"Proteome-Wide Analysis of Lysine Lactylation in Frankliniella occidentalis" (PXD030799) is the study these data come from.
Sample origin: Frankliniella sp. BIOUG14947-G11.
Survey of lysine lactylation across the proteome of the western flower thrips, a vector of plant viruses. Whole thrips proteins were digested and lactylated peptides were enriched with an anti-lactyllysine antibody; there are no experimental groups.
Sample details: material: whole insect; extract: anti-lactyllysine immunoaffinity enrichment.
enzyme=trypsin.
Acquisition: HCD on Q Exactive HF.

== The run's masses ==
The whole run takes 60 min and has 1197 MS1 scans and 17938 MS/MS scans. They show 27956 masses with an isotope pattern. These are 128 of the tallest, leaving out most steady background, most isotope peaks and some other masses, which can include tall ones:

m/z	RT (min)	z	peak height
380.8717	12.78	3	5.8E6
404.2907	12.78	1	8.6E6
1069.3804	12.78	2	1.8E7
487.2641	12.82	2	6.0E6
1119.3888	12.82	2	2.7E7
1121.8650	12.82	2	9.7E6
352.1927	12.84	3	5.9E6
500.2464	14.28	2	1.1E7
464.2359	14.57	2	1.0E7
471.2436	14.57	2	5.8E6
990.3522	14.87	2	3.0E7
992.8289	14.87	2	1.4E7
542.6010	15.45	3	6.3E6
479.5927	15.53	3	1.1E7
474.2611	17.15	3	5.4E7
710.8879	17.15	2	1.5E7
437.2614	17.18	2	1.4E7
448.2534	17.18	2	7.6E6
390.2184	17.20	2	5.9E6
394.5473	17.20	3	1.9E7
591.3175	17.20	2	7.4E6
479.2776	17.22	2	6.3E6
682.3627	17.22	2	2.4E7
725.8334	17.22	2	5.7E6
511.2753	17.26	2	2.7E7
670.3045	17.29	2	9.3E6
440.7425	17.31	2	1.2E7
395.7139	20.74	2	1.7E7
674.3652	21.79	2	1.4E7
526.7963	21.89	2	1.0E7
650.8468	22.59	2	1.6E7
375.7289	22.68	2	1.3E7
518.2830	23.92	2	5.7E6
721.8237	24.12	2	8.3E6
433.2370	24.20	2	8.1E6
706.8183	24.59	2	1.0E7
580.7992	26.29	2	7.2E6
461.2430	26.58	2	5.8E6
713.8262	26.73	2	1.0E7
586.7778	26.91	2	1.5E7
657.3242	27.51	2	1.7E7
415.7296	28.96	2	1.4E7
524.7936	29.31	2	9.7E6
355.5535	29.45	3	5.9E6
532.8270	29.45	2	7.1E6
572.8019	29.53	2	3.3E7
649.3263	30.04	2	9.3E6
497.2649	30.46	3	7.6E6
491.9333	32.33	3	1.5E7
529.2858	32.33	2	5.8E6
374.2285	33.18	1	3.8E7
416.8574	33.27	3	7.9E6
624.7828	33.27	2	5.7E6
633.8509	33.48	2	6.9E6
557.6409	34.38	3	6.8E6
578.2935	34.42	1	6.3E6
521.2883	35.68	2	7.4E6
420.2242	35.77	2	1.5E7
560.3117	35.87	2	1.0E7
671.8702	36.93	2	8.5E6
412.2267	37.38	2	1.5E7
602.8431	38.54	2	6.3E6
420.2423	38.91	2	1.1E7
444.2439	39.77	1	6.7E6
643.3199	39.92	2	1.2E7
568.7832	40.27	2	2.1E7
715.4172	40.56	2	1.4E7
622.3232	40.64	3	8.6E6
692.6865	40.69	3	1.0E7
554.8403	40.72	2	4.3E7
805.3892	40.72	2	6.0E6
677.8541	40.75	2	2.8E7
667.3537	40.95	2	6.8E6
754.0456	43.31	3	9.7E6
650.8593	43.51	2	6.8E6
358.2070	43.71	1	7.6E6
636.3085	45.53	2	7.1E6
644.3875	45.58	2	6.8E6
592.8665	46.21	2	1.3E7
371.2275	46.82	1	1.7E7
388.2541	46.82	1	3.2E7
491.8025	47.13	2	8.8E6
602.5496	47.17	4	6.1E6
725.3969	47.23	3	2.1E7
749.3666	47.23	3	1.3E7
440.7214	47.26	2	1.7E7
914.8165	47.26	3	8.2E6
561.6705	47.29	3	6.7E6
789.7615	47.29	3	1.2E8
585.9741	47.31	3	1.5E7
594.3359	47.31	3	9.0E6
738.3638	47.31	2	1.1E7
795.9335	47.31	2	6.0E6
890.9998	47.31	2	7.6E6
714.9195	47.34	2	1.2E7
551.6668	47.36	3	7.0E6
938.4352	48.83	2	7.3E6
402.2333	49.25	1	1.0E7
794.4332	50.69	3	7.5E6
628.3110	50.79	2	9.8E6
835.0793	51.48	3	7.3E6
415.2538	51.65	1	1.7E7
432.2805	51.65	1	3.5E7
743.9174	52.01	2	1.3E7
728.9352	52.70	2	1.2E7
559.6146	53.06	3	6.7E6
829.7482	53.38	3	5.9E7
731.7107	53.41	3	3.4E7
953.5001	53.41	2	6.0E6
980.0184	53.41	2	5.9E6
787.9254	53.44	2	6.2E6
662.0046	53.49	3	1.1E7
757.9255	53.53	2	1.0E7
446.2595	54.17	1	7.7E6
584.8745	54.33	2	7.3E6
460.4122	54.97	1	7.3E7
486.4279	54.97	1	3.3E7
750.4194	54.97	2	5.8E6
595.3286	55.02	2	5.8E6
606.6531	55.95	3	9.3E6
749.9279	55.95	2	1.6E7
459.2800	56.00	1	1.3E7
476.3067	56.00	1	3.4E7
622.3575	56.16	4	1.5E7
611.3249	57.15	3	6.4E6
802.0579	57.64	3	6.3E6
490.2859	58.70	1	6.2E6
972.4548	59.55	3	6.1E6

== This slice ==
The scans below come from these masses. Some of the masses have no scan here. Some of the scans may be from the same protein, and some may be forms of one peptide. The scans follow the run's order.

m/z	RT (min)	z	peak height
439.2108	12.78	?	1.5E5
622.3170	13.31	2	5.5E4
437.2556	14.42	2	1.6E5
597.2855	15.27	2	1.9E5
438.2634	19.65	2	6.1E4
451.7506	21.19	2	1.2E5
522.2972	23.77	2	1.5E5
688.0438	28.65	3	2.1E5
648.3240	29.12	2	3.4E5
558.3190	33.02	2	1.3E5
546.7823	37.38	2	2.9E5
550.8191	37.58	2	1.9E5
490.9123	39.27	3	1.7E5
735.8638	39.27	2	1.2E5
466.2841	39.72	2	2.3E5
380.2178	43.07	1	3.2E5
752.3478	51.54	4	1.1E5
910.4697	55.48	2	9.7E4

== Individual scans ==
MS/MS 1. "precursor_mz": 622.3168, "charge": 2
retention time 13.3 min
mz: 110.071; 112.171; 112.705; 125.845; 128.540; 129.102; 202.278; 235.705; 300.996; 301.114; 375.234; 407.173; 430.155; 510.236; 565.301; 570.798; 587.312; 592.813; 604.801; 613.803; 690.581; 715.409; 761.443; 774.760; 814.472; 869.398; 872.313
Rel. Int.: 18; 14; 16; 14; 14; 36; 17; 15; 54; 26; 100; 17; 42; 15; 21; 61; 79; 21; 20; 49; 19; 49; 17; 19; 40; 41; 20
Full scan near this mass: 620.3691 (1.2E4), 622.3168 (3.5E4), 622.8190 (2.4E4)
Fragment matches: y2 +K[Lactyl]R (375.234) | y4 +PD (587.312) | y5 +K (715.409) | y6 +V (814.472) | y9^2 +GEE (565.301) | b3 +NGE (301.114) | b4 +E (430.155) | b8 (869.398) | precursor-17^2 (613.803)
Peptide candidates:
1. NGEEVKPDK[Lactyl]R (90%)
Source protein: Twitchin isoform X2 (LOC113201767, A0A9C6X3R7, Frankliniella occidentalis)

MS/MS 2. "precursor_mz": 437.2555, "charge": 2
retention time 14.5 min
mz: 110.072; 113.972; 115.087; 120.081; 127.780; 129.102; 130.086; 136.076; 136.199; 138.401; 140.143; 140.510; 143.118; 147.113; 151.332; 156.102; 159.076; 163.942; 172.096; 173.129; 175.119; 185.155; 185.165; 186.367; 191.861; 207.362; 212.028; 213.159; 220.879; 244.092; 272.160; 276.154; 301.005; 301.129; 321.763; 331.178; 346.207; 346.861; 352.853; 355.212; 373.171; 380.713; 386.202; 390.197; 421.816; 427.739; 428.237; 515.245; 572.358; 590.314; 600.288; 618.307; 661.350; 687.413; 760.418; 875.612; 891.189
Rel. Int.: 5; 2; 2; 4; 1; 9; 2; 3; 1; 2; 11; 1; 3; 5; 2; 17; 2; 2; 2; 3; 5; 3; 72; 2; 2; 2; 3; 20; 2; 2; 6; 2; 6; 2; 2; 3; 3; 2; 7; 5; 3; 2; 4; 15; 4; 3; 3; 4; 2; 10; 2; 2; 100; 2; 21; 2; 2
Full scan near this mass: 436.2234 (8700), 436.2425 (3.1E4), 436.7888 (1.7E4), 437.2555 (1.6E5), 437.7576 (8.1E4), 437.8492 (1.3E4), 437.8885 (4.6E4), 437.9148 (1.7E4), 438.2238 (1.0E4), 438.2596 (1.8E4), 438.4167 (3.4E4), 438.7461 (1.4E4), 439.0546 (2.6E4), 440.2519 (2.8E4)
Fragment matches: y1 +K (147.113) | y2 +E (276.154) | y3 +N (390.197) | y4 +K[Lactyl] (590.314) | y5 +A (661.350) | y5^2 (331.178) | y6 +V (760.418) | y6^2 (380.713) | b2 +LV (213.159) | y1-18 (129.102) | y1-17 (130.086) | y3-17 (373.171) | a2 (185.165) | int NE (244.092) | int AK[Lactyl] (272.160) | int AK[Lactyl]N (386.202) | int AK[Lactyl]NE (515.245)
Peptide candidates:
1. LVAK[Lactyl]NEK (75%)
Source protein: Twitchin isoform X2 (LOC113201767, A0A9C6X3R7, Frankliniella occidentalis), if the peptide is right

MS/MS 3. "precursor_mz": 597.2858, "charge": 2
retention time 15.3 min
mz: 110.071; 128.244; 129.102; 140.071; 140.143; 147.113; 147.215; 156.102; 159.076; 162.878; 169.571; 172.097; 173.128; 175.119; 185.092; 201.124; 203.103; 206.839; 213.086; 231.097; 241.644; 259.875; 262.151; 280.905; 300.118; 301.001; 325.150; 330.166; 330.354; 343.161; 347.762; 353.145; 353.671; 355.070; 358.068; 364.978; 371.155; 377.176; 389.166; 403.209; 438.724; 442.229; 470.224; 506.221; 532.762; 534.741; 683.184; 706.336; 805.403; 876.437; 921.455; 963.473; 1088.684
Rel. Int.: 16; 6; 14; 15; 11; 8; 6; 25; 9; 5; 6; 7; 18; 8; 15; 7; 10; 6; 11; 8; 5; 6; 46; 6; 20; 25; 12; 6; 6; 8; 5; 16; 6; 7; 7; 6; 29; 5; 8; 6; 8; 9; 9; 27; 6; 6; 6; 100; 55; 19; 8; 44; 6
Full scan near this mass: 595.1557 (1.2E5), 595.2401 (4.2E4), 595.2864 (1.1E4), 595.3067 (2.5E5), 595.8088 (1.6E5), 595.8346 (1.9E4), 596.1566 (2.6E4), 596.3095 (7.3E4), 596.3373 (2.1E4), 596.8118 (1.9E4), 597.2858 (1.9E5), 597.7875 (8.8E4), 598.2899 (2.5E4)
Fragment matches: y1 +R (175.119) | y2 +S (262.151) | y3 +D (377.176) | y4 +E (506.221) | y5 +K[Lactyl] (706.336) | y5^2 (353.671) | y6 +V (805.403) | y6^2 (403.209) | y7 +A (876.437) | y7^2 (438.724) | y8 +S (963.473) | y9^2 +T (532.762) | b2 +ET (231.097) | b4 +SA (389.166) | b2-18 (213.086) | b3-18 (300.118) | b4-18 (371.155) | b5-18 (470.224) | a2 (203.103) | int SA (159.076) | int K[Lactyl]E (330.166)
Peptide candidates:
1. ETSAVK[Lactyl]EDSR (90%)
Source protein: Twitchin isoform X2 (LOC113201767, A0A9C6X3R7, Frankliniella occidentalis)

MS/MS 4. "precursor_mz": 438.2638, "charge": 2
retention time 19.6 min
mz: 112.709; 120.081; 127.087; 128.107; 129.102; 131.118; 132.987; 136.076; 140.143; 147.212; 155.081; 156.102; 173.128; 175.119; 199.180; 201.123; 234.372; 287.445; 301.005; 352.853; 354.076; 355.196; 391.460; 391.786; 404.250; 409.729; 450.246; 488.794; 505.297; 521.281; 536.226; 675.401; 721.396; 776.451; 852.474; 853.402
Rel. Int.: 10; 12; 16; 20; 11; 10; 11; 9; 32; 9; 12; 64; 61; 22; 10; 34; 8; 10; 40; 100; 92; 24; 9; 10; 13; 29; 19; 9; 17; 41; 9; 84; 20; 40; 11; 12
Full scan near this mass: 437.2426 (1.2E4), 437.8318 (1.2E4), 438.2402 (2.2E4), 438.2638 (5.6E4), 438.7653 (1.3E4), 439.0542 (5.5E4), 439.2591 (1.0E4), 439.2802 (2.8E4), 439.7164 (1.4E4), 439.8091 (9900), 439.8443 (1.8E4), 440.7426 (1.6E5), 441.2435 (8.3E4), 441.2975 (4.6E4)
Fragment matches: y3 +K[Lactyl]GK (404.250) | y4 +T (505.297) | y6 +GL (675.401) | y7 +T (776.451) | b2 +VT (201.123) | y1-18 (129.102) | a2 (173.128)
Peptide candidates:
1. VTGLTK[Lactyl]GK (65%)
2. VTGLTKGK[Lactyl] (5%)
Source protein: Twitchin isoform X2 (LOC113201767, A0A9C6X3R7, Frankliniella occidentalis), if the peptide is right

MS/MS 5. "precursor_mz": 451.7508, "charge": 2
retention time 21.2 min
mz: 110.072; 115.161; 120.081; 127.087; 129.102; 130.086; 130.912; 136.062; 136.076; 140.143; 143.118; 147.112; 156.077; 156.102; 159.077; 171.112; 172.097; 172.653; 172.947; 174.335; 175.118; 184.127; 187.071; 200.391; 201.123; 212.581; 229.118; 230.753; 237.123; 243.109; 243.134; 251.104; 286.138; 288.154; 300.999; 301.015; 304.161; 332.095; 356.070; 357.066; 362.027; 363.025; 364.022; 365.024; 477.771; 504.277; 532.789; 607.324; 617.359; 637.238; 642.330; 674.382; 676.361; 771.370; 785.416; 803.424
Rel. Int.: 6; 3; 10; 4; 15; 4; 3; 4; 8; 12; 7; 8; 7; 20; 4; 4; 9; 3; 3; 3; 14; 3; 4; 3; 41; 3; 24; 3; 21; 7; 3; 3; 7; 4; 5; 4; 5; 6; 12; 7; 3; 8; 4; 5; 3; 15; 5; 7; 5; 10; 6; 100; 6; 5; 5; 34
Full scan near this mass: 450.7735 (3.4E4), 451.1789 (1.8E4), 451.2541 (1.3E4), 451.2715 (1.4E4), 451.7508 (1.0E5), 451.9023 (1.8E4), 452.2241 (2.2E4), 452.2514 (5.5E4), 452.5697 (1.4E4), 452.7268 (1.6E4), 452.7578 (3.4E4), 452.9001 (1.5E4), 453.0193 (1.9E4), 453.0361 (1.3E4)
Fragment matches: y1 +R (175.118) | y2 +E (304.161) | y3 +K[Lactyl] (504.277) | y4 +L (617.359) | y5 +G (674.382) | y6 +E (803.424) | b2 +VE (229.118) | b3 +G (286.138) | y6-18 (785.416) | a2 (201.123) | int GL-28 (143.118) | int EG-28 (159.077) | int GL (171.112) | int EG (187.071)
Peptide candidates:
1. VEGLK[Lactyl]ER (90%)
Source protein: Twitchin isoform X2 (LOC113201767, A0A9C6X3R7, Frankliniella occidentalis)

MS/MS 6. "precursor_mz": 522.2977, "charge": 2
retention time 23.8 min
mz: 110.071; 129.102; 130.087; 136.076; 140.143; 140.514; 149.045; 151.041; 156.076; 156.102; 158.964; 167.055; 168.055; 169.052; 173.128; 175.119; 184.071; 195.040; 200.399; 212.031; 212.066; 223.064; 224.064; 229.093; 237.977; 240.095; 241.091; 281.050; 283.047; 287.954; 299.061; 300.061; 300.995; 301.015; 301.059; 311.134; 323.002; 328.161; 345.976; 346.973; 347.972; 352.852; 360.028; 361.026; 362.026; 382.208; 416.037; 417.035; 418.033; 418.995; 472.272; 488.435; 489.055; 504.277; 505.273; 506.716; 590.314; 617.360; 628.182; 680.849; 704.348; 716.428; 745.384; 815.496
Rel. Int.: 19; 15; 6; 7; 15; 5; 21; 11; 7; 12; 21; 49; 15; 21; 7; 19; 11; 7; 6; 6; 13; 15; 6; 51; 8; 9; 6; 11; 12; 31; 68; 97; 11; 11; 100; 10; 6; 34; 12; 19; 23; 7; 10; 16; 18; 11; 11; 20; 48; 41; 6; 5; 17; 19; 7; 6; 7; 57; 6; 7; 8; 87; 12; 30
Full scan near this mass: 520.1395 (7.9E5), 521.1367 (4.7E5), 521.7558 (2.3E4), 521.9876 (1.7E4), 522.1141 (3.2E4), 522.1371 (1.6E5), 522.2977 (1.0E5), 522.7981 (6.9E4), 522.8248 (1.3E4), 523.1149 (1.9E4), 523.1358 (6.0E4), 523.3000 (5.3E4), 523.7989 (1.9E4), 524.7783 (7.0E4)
Fragment matches: y1 +R (175.119) | y3 +K[Lactyl]E (504.277) | y4 +I (617.360) | y5 +V (716.428) | y6 +V (815.496) | b2 +NN (229.093) | b3 +V (328.161) | b2-17 (212.066) | b3-17 (311.134)
Peptide candidates:
1. NNVVIK[Lactyl]ER (90%)
Source protein: Twitchin isoform X2 (LOC113201767, A0A9C6X3R7, Frankliniella occidentalis)

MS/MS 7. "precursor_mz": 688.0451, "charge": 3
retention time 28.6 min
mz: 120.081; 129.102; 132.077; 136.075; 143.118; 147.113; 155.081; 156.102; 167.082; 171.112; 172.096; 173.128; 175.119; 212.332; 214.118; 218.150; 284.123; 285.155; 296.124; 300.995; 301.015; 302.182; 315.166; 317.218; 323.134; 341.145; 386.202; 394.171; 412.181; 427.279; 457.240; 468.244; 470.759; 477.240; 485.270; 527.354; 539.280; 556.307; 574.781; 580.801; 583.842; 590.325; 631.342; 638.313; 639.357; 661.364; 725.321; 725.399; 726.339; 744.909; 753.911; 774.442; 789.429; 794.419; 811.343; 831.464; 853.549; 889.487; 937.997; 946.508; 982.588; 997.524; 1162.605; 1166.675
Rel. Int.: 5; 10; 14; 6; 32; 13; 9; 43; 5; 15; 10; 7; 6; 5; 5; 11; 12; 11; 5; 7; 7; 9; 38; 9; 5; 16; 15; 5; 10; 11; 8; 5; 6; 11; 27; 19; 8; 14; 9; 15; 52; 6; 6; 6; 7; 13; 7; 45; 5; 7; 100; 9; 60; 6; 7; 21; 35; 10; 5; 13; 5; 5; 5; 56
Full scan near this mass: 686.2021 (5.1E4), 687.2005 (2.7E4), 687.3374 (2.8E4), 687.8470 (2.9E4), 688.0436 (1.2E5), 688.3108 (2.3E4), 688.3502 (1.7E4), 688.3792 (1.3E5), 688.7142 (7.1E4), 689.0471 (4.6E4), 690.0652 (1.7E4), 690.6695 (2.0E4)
Fragment matches: y1 +K (147.113) | y2 +A (218.150) | y3 +V (317.218) | y5 +PI (527.354) | y8 +PTK (853.549) | y8^2 (427.279) | y9 +E (982.588) | y11 +PS (1166.675) | y11^2 (583.842) | y14^2 +PGE (725.399) | y15^2 +G (753.911) | y16^2 +A (789.429) | y17^2 +K[Lactyl] (889.487) | y18^2 +N (946.508) | y18^3 (631.342) | b2 +AV (171.112) | b3 +N (285.155) | b4 +K[Lactyl] (485.270) | b5 +A (556.307) | y1-18 (129.102) | y12-18^2 (639.357) | y15-18^2 (744.909) | y18-17^2 (937.997) | b4-17 (468.244) | b5-17 (539.280) | a2 (143.118) | int GP (155.081) | int VN (214.118) | int PGE (284.123) | int NK[Lactyl] (315.166) | int GPGE (341.145) | int NK[Lactyl]A (386.202)
Peptide candidates:
1. AVNK[Lactyl]AGPGEPSEPTKPIVAK (90%)
Source protein: Twitchin isoform X2 (LOC113201767, A0A9C6X3R7, Frankliniella occidentalis)

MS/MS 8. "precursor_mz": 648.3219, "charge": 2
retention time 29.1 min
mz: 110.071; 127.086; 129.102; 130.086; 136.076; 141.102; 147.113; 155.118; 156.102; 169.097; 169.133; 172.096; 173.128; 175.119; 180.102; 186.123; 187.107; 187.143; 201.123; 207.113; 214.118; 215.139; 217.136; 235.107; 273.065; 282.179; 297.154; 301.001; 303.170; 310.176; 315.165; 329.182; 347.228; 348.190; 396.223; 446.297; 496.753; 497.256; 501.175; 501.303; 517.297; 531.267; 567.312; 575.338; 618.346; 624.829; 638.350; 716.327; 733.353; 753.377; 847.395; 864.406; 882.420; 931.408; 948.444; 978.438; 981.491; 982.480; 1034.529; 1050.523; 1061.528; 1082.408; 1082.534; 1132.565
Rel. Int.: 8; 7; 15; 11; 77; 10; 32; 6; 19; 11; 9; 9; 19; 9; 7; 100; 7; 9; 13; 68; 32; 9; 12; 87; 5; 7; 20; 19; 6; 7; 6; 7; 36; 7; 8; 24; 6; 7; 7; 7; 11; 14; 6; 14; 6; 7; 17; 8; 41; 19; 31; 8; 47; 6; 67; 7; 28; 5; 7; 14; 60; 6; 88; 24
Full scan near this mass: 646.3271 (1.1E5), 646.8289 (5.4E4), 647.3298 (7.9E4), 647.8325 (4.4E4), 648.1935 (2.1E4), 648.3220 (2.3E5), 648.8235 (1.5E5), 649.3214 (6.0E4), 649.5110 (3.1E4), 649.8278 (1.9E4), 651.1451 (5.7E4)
Fragment matches: y1 +K (147.113) | y2 +Y (310.176) | y4 +GK[Lactyl] (567.312) | y5 +A (638.350) | y6 +D (753.377) | y7 +E (882.420) | y8 +V (981.491) | y9 +T (1082.534) | b2 +NV (214.118) | b3 +T (315.165) | y1-18 (129.102) | y1-17 (130.086) | y7-18 (864.406) | b3-18 (297.154) | b4-18 (396.223) | a2 (186.123) | int AGK[Lactyl] (329.182) | imm Y (136.076)
Peptide candidates:
1. NVTVEDAGK[Lactyl]YK (90%)
Source protein: Twitchin isoform X2 (LOC113201767, A0A9C6X3R7, Frankliniella occidentalis)

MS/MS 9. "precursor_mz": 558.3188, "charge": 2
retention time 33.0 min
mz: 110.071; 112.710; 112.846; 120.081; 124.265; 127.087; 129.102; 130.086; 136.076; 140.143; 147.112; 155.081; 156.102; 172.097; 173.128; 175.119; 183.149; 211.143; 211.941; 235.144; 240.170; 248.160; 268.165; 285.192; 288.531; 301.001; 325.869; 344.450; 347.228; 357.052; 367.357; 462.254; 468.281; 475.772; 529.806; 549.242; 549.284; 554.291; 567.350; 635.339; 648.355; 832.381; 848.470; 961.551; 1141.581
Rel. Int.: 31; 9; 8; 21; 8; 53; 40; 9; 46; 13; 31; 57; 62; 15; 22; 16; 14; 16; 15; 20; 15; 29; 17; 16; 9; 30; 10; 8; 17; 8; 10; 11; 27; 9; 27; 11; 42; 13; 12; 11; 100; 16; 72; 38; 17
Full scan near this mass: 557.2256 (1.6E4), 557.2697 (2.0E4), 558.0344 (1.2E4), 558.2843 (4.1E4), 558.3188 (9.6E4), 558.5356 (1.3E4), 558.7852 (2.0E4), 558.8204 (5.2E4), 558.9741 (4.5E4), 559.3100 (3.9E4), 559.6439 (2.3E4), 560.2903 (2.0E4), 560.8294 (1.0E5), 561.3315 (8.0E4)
Fragment matches: y1 +K (147.112) | y2 +T (248.160) | y3 +V (347.228) | y4 +D (462.254) | y5 +S (549.284) | y6 +V (648.355) | y7 +K[Lactyl] (848.470) | y8 +L (961.551) | y9^2 +P (529.806) | b2 +GP (155.081) | b3 +L (268.165) | b4 +K[Lactyl] (468.281) | b5 +V (567.350) | y1-18 (129.102) | y1-17 (130.086) | a2 (127.087) | a3 (240.170) | int PL-28 (183.149) | int PL (211.143)
Peptide candidates:
1. GPLK[Lactyl]VSDVTK (90%)
Source protein: Twitchin isoform X2 (LOC113201767, A0A9C6X3R7, Frankliniella occidentalis)

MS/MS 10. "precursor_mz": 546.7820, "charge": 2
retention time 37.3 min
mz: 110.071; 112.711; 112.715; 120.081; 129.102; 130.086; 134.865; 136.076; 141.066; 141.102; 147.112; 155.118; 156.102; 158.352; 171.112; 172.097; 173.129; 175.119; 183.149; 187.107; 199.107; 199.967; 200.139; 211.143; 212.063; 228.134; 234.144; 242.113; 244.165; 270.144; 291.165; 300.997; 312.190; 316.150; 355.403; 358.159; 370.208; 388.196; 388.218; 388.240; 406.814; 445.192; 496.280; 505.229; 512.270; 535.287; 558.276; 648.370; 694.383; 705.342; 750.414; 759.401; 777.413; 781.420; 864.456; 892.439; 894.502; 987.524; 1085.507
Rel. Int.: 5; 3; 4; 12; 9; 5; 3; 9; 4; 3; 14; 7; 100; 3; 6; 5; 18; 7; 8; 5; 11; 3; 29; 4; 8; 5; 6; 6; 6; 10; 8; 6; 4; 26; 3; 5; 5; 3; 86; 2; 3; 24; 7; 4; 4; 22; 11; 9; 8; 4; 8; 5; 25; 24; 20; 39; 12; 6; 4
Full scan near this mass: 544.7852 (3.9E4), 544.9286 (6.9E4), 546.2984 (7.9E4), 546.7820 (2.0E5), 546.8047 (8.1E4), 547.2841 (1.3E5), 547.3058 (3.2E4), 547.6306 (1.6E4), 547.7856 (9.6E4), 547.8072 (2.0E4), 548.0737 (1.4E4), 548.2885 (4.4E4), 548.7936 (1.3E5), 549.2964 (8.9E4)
Fragment matches: y1 +K (147.112) | y2 +S (234.144) | y3 +G (291.165) | y4 +P (388.218) | y5 +F (535.287) | y6 +L (648.370) | y7 +E (777.413) | y8 +D (892.439) | b2 +K[Lactyl]D (316.150) | b3 +E (445.192) | b4 +L (558.276) | b5 +F (705.342) | y1-18 (129.102) | y1-17 (130.086) | y4-18 (370.208) | y7-18 (759.401) | a1 (173.129) | int PGS (242.113) | int DEL (358.159) | int DELF (505.229) | imm F (120.081)
Peptide candidates:
1. K[Lactyl]DELFPGSK (90%)
Source protein: Twitchin isoform X2 (LOC113201767, A0A9C6X3R7, Frankliniella occidentalis)

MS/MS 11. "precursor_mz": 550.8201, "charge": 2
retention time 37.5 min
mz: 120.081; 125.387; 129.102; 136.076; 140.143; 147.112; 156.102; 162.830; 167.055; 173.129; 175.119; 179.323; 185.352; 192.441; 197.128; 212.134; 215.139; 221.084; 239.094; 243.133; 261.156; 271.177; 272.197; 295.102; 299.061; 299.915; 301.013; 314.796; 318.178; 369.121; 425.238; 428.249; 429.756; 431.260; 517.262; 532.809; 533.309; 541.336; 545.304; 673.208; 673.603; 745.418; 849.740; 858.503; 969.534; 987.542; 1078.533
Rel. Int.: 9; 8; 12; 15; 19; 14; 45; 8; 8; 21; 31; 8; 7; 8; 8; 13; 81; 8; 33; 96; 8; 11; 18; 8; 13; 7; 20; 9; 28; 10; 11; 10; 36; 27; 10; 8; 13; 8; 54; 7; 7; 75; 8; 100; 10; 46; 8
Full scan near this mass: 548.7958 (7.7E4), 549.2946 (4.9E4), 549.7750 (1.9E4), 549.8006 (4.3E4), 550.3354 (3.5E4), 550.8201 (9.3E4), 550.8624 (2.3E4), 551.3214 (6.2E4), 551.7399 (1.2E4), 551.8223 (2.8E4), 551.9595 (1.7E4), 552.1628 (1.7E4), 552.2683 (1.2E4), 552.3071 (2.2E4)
Fragment matches: y1 +K (147.112) | y3 +GG (261.156) | y4 +G (318.178) | y5 +L (431.260) | y6 +N (545.304) | y7 +K[Lactyl] (745.418) | y8 +I (858.503) | y8^2 (429.756) | y9 +E (987.542) | b2 +IE (243.133) | y1-18 (129.102) | y9-18 (969.534) | a2 (215.139) | int IK[Lactyl]N (428.249) | int IK[Lactyl]NL (541.336)
Peptide candidates:
1. IEIK[Lactyl]NLGGGK (75%)
Source protein: Twitchin isoform X2 (LOC113201767, A0A9C6X3R7, Frankliniella occidentalis), if the peptide is right

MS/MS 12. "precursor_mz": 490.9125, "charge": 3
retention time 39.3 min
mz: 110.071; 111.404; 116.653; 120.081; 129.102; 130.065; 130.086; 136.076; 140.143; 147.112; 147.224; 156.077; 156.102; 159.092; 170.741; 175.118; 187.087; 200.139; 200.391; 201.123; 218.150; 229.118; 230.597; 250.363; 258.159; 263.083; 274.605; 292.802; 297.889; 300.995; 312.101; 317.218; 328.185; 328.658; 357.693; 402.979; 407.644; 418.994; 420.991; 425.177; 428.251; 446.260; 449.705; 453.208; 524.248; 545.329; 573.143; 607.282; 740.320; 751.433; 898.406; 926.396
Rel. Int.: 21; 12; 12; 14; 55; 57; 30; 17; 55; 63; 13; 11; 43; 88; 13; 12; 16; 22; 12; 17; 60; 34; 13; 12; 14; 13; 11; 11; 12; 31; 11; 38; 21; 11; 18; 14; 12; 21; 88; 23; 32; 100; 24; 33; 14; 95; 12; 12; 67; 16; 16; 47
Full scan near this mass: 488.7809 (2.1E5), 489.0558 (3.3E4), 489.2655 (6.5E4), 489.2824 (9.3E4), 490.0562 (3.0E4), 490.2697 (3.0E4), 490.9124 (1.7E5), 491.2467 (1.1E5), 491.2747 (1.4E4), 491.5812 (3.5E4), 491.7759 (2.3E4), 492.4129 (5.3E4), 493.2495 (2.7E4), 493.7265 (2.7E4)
Fragment matches: y1 +K (147.112) | y2 +A (218.150) | y3 +V (317.218) | y4 +E (446.260) | y5 +V (545.329) | b3 +DK[Lactyl]H (453.208) | b4 +A (524.248) | b6 +TD (740.320) | b7 +W (926.396) | y1-18 (129.102) | y1-17 (130.086) | y2-18 (200.139) | y2-17 (201.123) | y4-18 (428.251) | y6-17^2 (357.693) | b5-18 (607.282) | a7 (898.406) | int VE (229.118) | int VEV (328.185) | int HATD (425.177) | imm H (110.071) | imm W (159.092)
Peptide candidates:
1. DK[Lactyl]HATDWVEVAK (90%)
Source protein: Twitchin isoform X2 (LOC113201767, A0A9C6X3R7, Frankliniella occidentalis)

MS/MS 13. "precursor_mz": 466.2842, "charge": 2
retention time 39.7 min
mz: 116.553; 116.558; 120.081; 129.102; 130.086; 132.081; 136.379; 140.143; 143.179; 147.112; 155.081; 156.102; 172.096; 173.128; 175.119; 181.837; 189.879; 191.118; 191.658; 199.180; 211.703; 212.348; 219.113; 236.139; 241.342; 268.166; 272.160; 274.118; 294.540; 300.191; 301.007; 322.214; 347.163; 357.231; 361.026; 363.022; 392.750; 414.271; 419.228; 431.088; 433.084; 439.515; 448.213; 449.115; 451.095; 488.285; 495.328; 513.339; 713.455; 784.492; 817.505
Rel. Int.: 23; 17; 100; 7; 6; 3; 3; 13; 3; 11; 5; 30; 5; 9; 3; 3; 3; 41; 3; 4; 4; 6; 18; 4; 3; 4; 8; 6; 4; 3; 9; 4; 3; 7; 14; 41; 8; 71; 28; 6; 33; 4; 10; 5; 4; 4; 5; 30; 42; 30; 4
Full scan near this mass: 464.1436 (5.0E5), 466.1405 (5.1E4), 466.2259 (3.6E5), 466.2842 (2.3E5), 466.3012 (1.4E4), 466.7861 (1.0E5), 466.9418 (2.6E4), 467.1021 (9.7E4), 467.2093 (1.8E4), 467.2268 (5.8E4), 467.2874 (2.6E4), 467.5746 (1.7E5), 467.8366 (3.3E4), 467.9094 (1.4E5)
Fragment matches: y1 +K (147.112) | y4 +PGL (414.271) | y5 +V (513.339) | y6 +K[Lactyl] (713.455) | y6^2 (357.231) | y7 +A (784.492) | y7^2 (392.750) | b2 +FA (219.113) | b3 +K[Lactyl] (419.228) | y1-18 (129.102) | y1-17 (130.086) | y3-17 (300.191) | a2 (191.118) | int PG (155.081) | int PGL (268.166) | int AK[Lactyl] (272.160) | imm F (120.081)
Peptide candidates:
1. FAK[Lactyl]VPGLK (90%)
Source protein: Twitchin isoform X2 (LOC113201767, A0A9C6X3R7, Frankliniella occidentalis)

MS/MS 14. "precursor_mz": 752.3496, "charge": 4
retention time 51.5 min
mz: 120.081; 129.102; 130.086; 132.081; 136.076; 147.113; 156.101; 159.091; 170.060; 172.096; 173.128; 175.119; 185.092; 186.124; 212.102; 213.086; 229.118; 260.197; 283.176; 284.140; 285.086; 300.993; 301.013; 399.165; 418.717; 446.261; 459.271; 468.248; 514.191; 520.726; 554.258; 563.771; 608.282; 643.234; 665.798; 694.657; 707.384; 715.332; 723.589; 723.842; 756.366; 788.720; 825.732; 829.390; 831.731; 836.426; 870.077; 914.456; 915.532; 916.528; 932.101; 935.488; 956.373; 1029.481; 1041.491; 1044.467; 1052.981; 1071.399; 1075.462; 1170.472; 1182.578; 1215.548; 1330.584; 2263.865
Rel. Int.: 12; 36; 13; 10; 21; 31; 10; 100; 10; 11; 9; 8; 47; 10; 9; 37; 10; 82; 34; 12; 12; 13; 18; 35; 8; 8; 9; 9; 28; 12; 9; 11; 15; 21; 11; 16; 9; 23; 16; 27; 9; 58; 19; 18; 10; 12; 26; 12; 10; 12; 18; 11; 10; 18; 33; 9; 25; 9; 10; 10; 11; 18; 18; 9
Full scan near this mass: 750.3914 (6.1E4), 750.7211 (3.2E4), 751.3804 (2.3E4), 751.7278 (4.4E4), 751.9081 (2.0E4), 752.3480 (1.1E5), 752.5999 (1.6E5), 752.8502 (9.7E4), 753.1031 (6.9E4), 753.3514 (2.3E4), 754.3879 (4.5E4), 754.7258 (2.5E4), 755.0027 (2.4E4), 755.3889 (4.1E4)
Fragment matches: y1 +K (147.113) | y2 +L (260.197) | y4 +AD (446.261) | b2 +DP (213.086) | b3 +W (399.165) | b4 +D (514.191) | b5 +E (643.234) | y1-18 (129.102) | y1-17 (130.086) | a2 (185.092) | imm W (159.091)
Peptide candidates:
1. DPWDEPGK[hydroxyisobutyryl]PNN[Deamidated]VEVVDWDKDHADLK picked at isotope +1 (20%)
2. DPWDEPGK[hydroxyisobutyryl]PN[Deamidated]NVEVVDWDKDHADLK picked at isotope +1 (20%)
Source protein: Twitchin isoform X2 (LOC113201767, A0A9C6X3R7, Frankliniella occidentalis), if the peptide is right

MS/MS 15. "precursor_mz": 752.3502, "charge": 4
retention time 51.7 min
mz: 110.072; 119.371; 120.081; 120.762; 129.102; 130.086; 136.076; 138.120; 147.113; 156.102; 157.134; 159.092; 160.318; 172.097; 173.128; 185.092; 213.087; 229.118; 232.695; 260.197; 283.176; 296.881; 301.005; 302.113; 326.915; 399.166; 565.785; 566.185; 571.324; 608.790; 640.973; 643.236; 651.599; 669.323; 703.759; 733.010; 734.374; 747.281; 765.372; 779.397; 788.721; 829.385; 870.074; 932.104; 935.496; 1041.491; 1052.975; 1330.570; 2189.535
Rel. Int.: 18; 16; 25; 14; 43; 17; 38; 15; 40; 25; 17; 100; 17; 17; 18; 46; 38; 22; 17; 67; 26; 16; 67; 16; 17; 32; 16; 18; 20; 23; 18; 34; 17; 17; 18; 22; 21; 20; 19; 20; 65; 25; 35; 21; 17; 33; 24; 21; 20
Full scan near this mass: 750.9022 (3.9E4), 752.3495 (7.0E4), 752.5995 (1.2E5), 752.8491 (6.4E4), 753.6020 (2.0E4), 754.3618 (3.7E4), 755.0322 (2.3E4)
Fragment matches: y1 +K (147.113) | y2 +L (260.197) | b2 +DP (213.087) | b3 +W (399.166) | b5 +DE (643.236) | y1-18 (129.102) | y1-17 (130.086) | a2 (185.092) | imm H (110.072) | imm W (159.092)
Peptide candidates:
1. DPWDEPGK[hydroxyisobutyryl]PNN[Deamidated]VEVVDWDKDHADLK picked at isotope +1 (20%)
2. DPWDEPGK[hydroxyisobutyryl]PN[Deamidated]NVEVVDWDKDHADLK picked at isotope +1 (20%)
Source protein: Twitchin isoform X2 (LOC113201767, A0A9C6X3R7, Frankliniella occidentalis), if the peptide is right

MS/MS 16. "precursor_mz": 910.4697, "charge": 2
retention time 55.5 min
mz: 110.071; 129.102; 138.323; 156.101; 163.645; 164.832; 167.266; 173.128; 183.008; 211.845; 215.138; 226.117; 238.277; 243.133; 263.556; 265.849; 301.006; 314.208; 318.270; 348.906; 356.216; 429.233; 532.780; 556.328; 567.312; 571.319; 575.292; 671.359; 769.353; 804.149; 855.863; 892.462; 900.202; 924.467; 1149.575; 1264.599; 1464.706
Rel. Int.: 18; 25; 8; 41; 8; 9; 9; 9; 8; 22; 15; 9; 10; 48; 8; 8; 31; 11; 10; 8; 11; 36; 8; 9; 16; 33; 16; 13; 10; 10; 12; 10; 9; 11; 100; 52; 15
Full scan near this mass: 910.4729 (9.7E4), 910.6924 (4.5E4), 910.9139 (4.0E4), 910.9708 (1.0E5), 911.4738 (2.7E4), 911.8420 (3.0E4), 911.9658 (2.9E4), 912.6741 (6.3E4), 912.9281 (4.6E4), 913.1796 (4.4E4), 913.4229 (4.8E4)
Fragment matches: y5 (567.312) | y8 +LED (924.467) | y10 +PQ (1149.575) | y10^2 (575.292) | y11 +D (1264.599) | y12 +K[Lactyl] (1464.706) | b2 +LE (243.133) | b3 +L (356.216) | b4 +K[Lactyl] (556.328) | b5 +D (671.359) | y1-18 (129.102) | a2 (215.138) | int PQ (226.117) | int LK[Lactyl] (314.208) | int LK[Lactyl]D (429.233)
Peptide candidates:
1. LELK[Lactyl]DPQLEDSGLYK (40%)
Source protein: Twitchin isoform X2 (LOC113201767, A0A9C6X3R7, Frankliniella occidentalis), if the peptide is right

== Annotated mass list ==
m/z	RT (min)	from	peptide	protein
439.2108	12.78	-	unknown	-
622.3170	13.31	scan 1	NGEEVKPDK[Lactyl]R	Twitchin isoform X2 (A0A9C6X3R7)
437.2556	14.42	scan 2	LVAK[Lactyl]NEK (uncertain)	Twitchin isoform X2 (A0A9C6X3R7), if the peptide is right
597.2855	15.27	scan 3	ETSAVK[Lactyl]EDSR	Twitchin isoform X2 (A0A9C6X3R7)
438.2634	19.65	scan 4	VTGLTK[Lactyl]GK (uncertain)	Twitchin isoform X2 (A0A9C6X3R7), if the peptide is right
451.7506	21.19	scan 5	VEGLK[Lactyl]ER	Twitchin isoform X2 (A0A9C6X3R7)
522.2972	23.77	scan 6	NNVVIK[Lactyl]ER	Twitchin isoform X2 (A0A9C6X3R7)
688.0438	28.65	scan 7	AVNK[Lactyl]AGPGEPSEPTKPIVAK	Twitchin isoform X2 (A0A9C6X3R7)
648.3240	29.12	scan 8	NVTVEDAGK[Lactyl]YK	Twitchin isoform X2 (A0A9C6X3R7)
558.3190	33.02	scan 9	GPLK[Lactyl]VSDVTK	Twitchin isoform X2 (A0A9C6X3R7)
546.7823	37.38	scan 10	K[Lactyl]DELFPGSK	Twitchin isoform X2 (A0A9C6X3R7)
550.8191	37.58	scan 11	IEIK[Lactyl]NLGGGK (uncertain)	Twitchin isoform X2 (A0A9C6X3R7), if the peptide is right
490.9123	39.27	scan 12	DK[Lactyl]HATDWVEVAK	Twitchin isoform X2 (A0A9C6X3R7)
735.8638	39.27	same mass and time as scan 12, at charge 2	DK[Lactyl]HATDWVEVAK	Twitchin isoform X2 (A0A9C6X3R7)
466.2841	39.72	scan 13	FAK[Lactyl]VPGLK	Twitchin isoform X2 (A0A9C6X3R7)
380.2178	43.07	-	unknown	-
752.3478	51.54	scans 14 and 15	DPWDEPGK[hydroxyisobutyryl]PNN[Deamidated]VEVVDWDKDHADLK picked at isotope +1 (only a guess)	Twitchin isoform X2 (A0A9C6X3R7), if the peptide is right
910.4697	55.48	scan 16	LELK[Lactyl]DPQLEDSGLYK (only a guess)	Twitchin isoform X2 (A0A9C6X3R7), if the peptide is right

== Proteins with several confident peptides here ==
- Scans 1, 3, 5, 6, 7, 8, 9, 10, 12 and 13: 10 peptides of Twitchin isoform X2 (LOC113201767, A0A9C6X3R7, Frankliniella occidentalis). These scans cover residues 184-194, 675-684, 787-794, 1762-1770, 1945-1954, 2627-2638, 2948-2954, 3087-3096, 3240-3247 and 3258-3277 of its 6065 residues. Scans 2, 4, 11, 14, 15 and 16 may belong here too.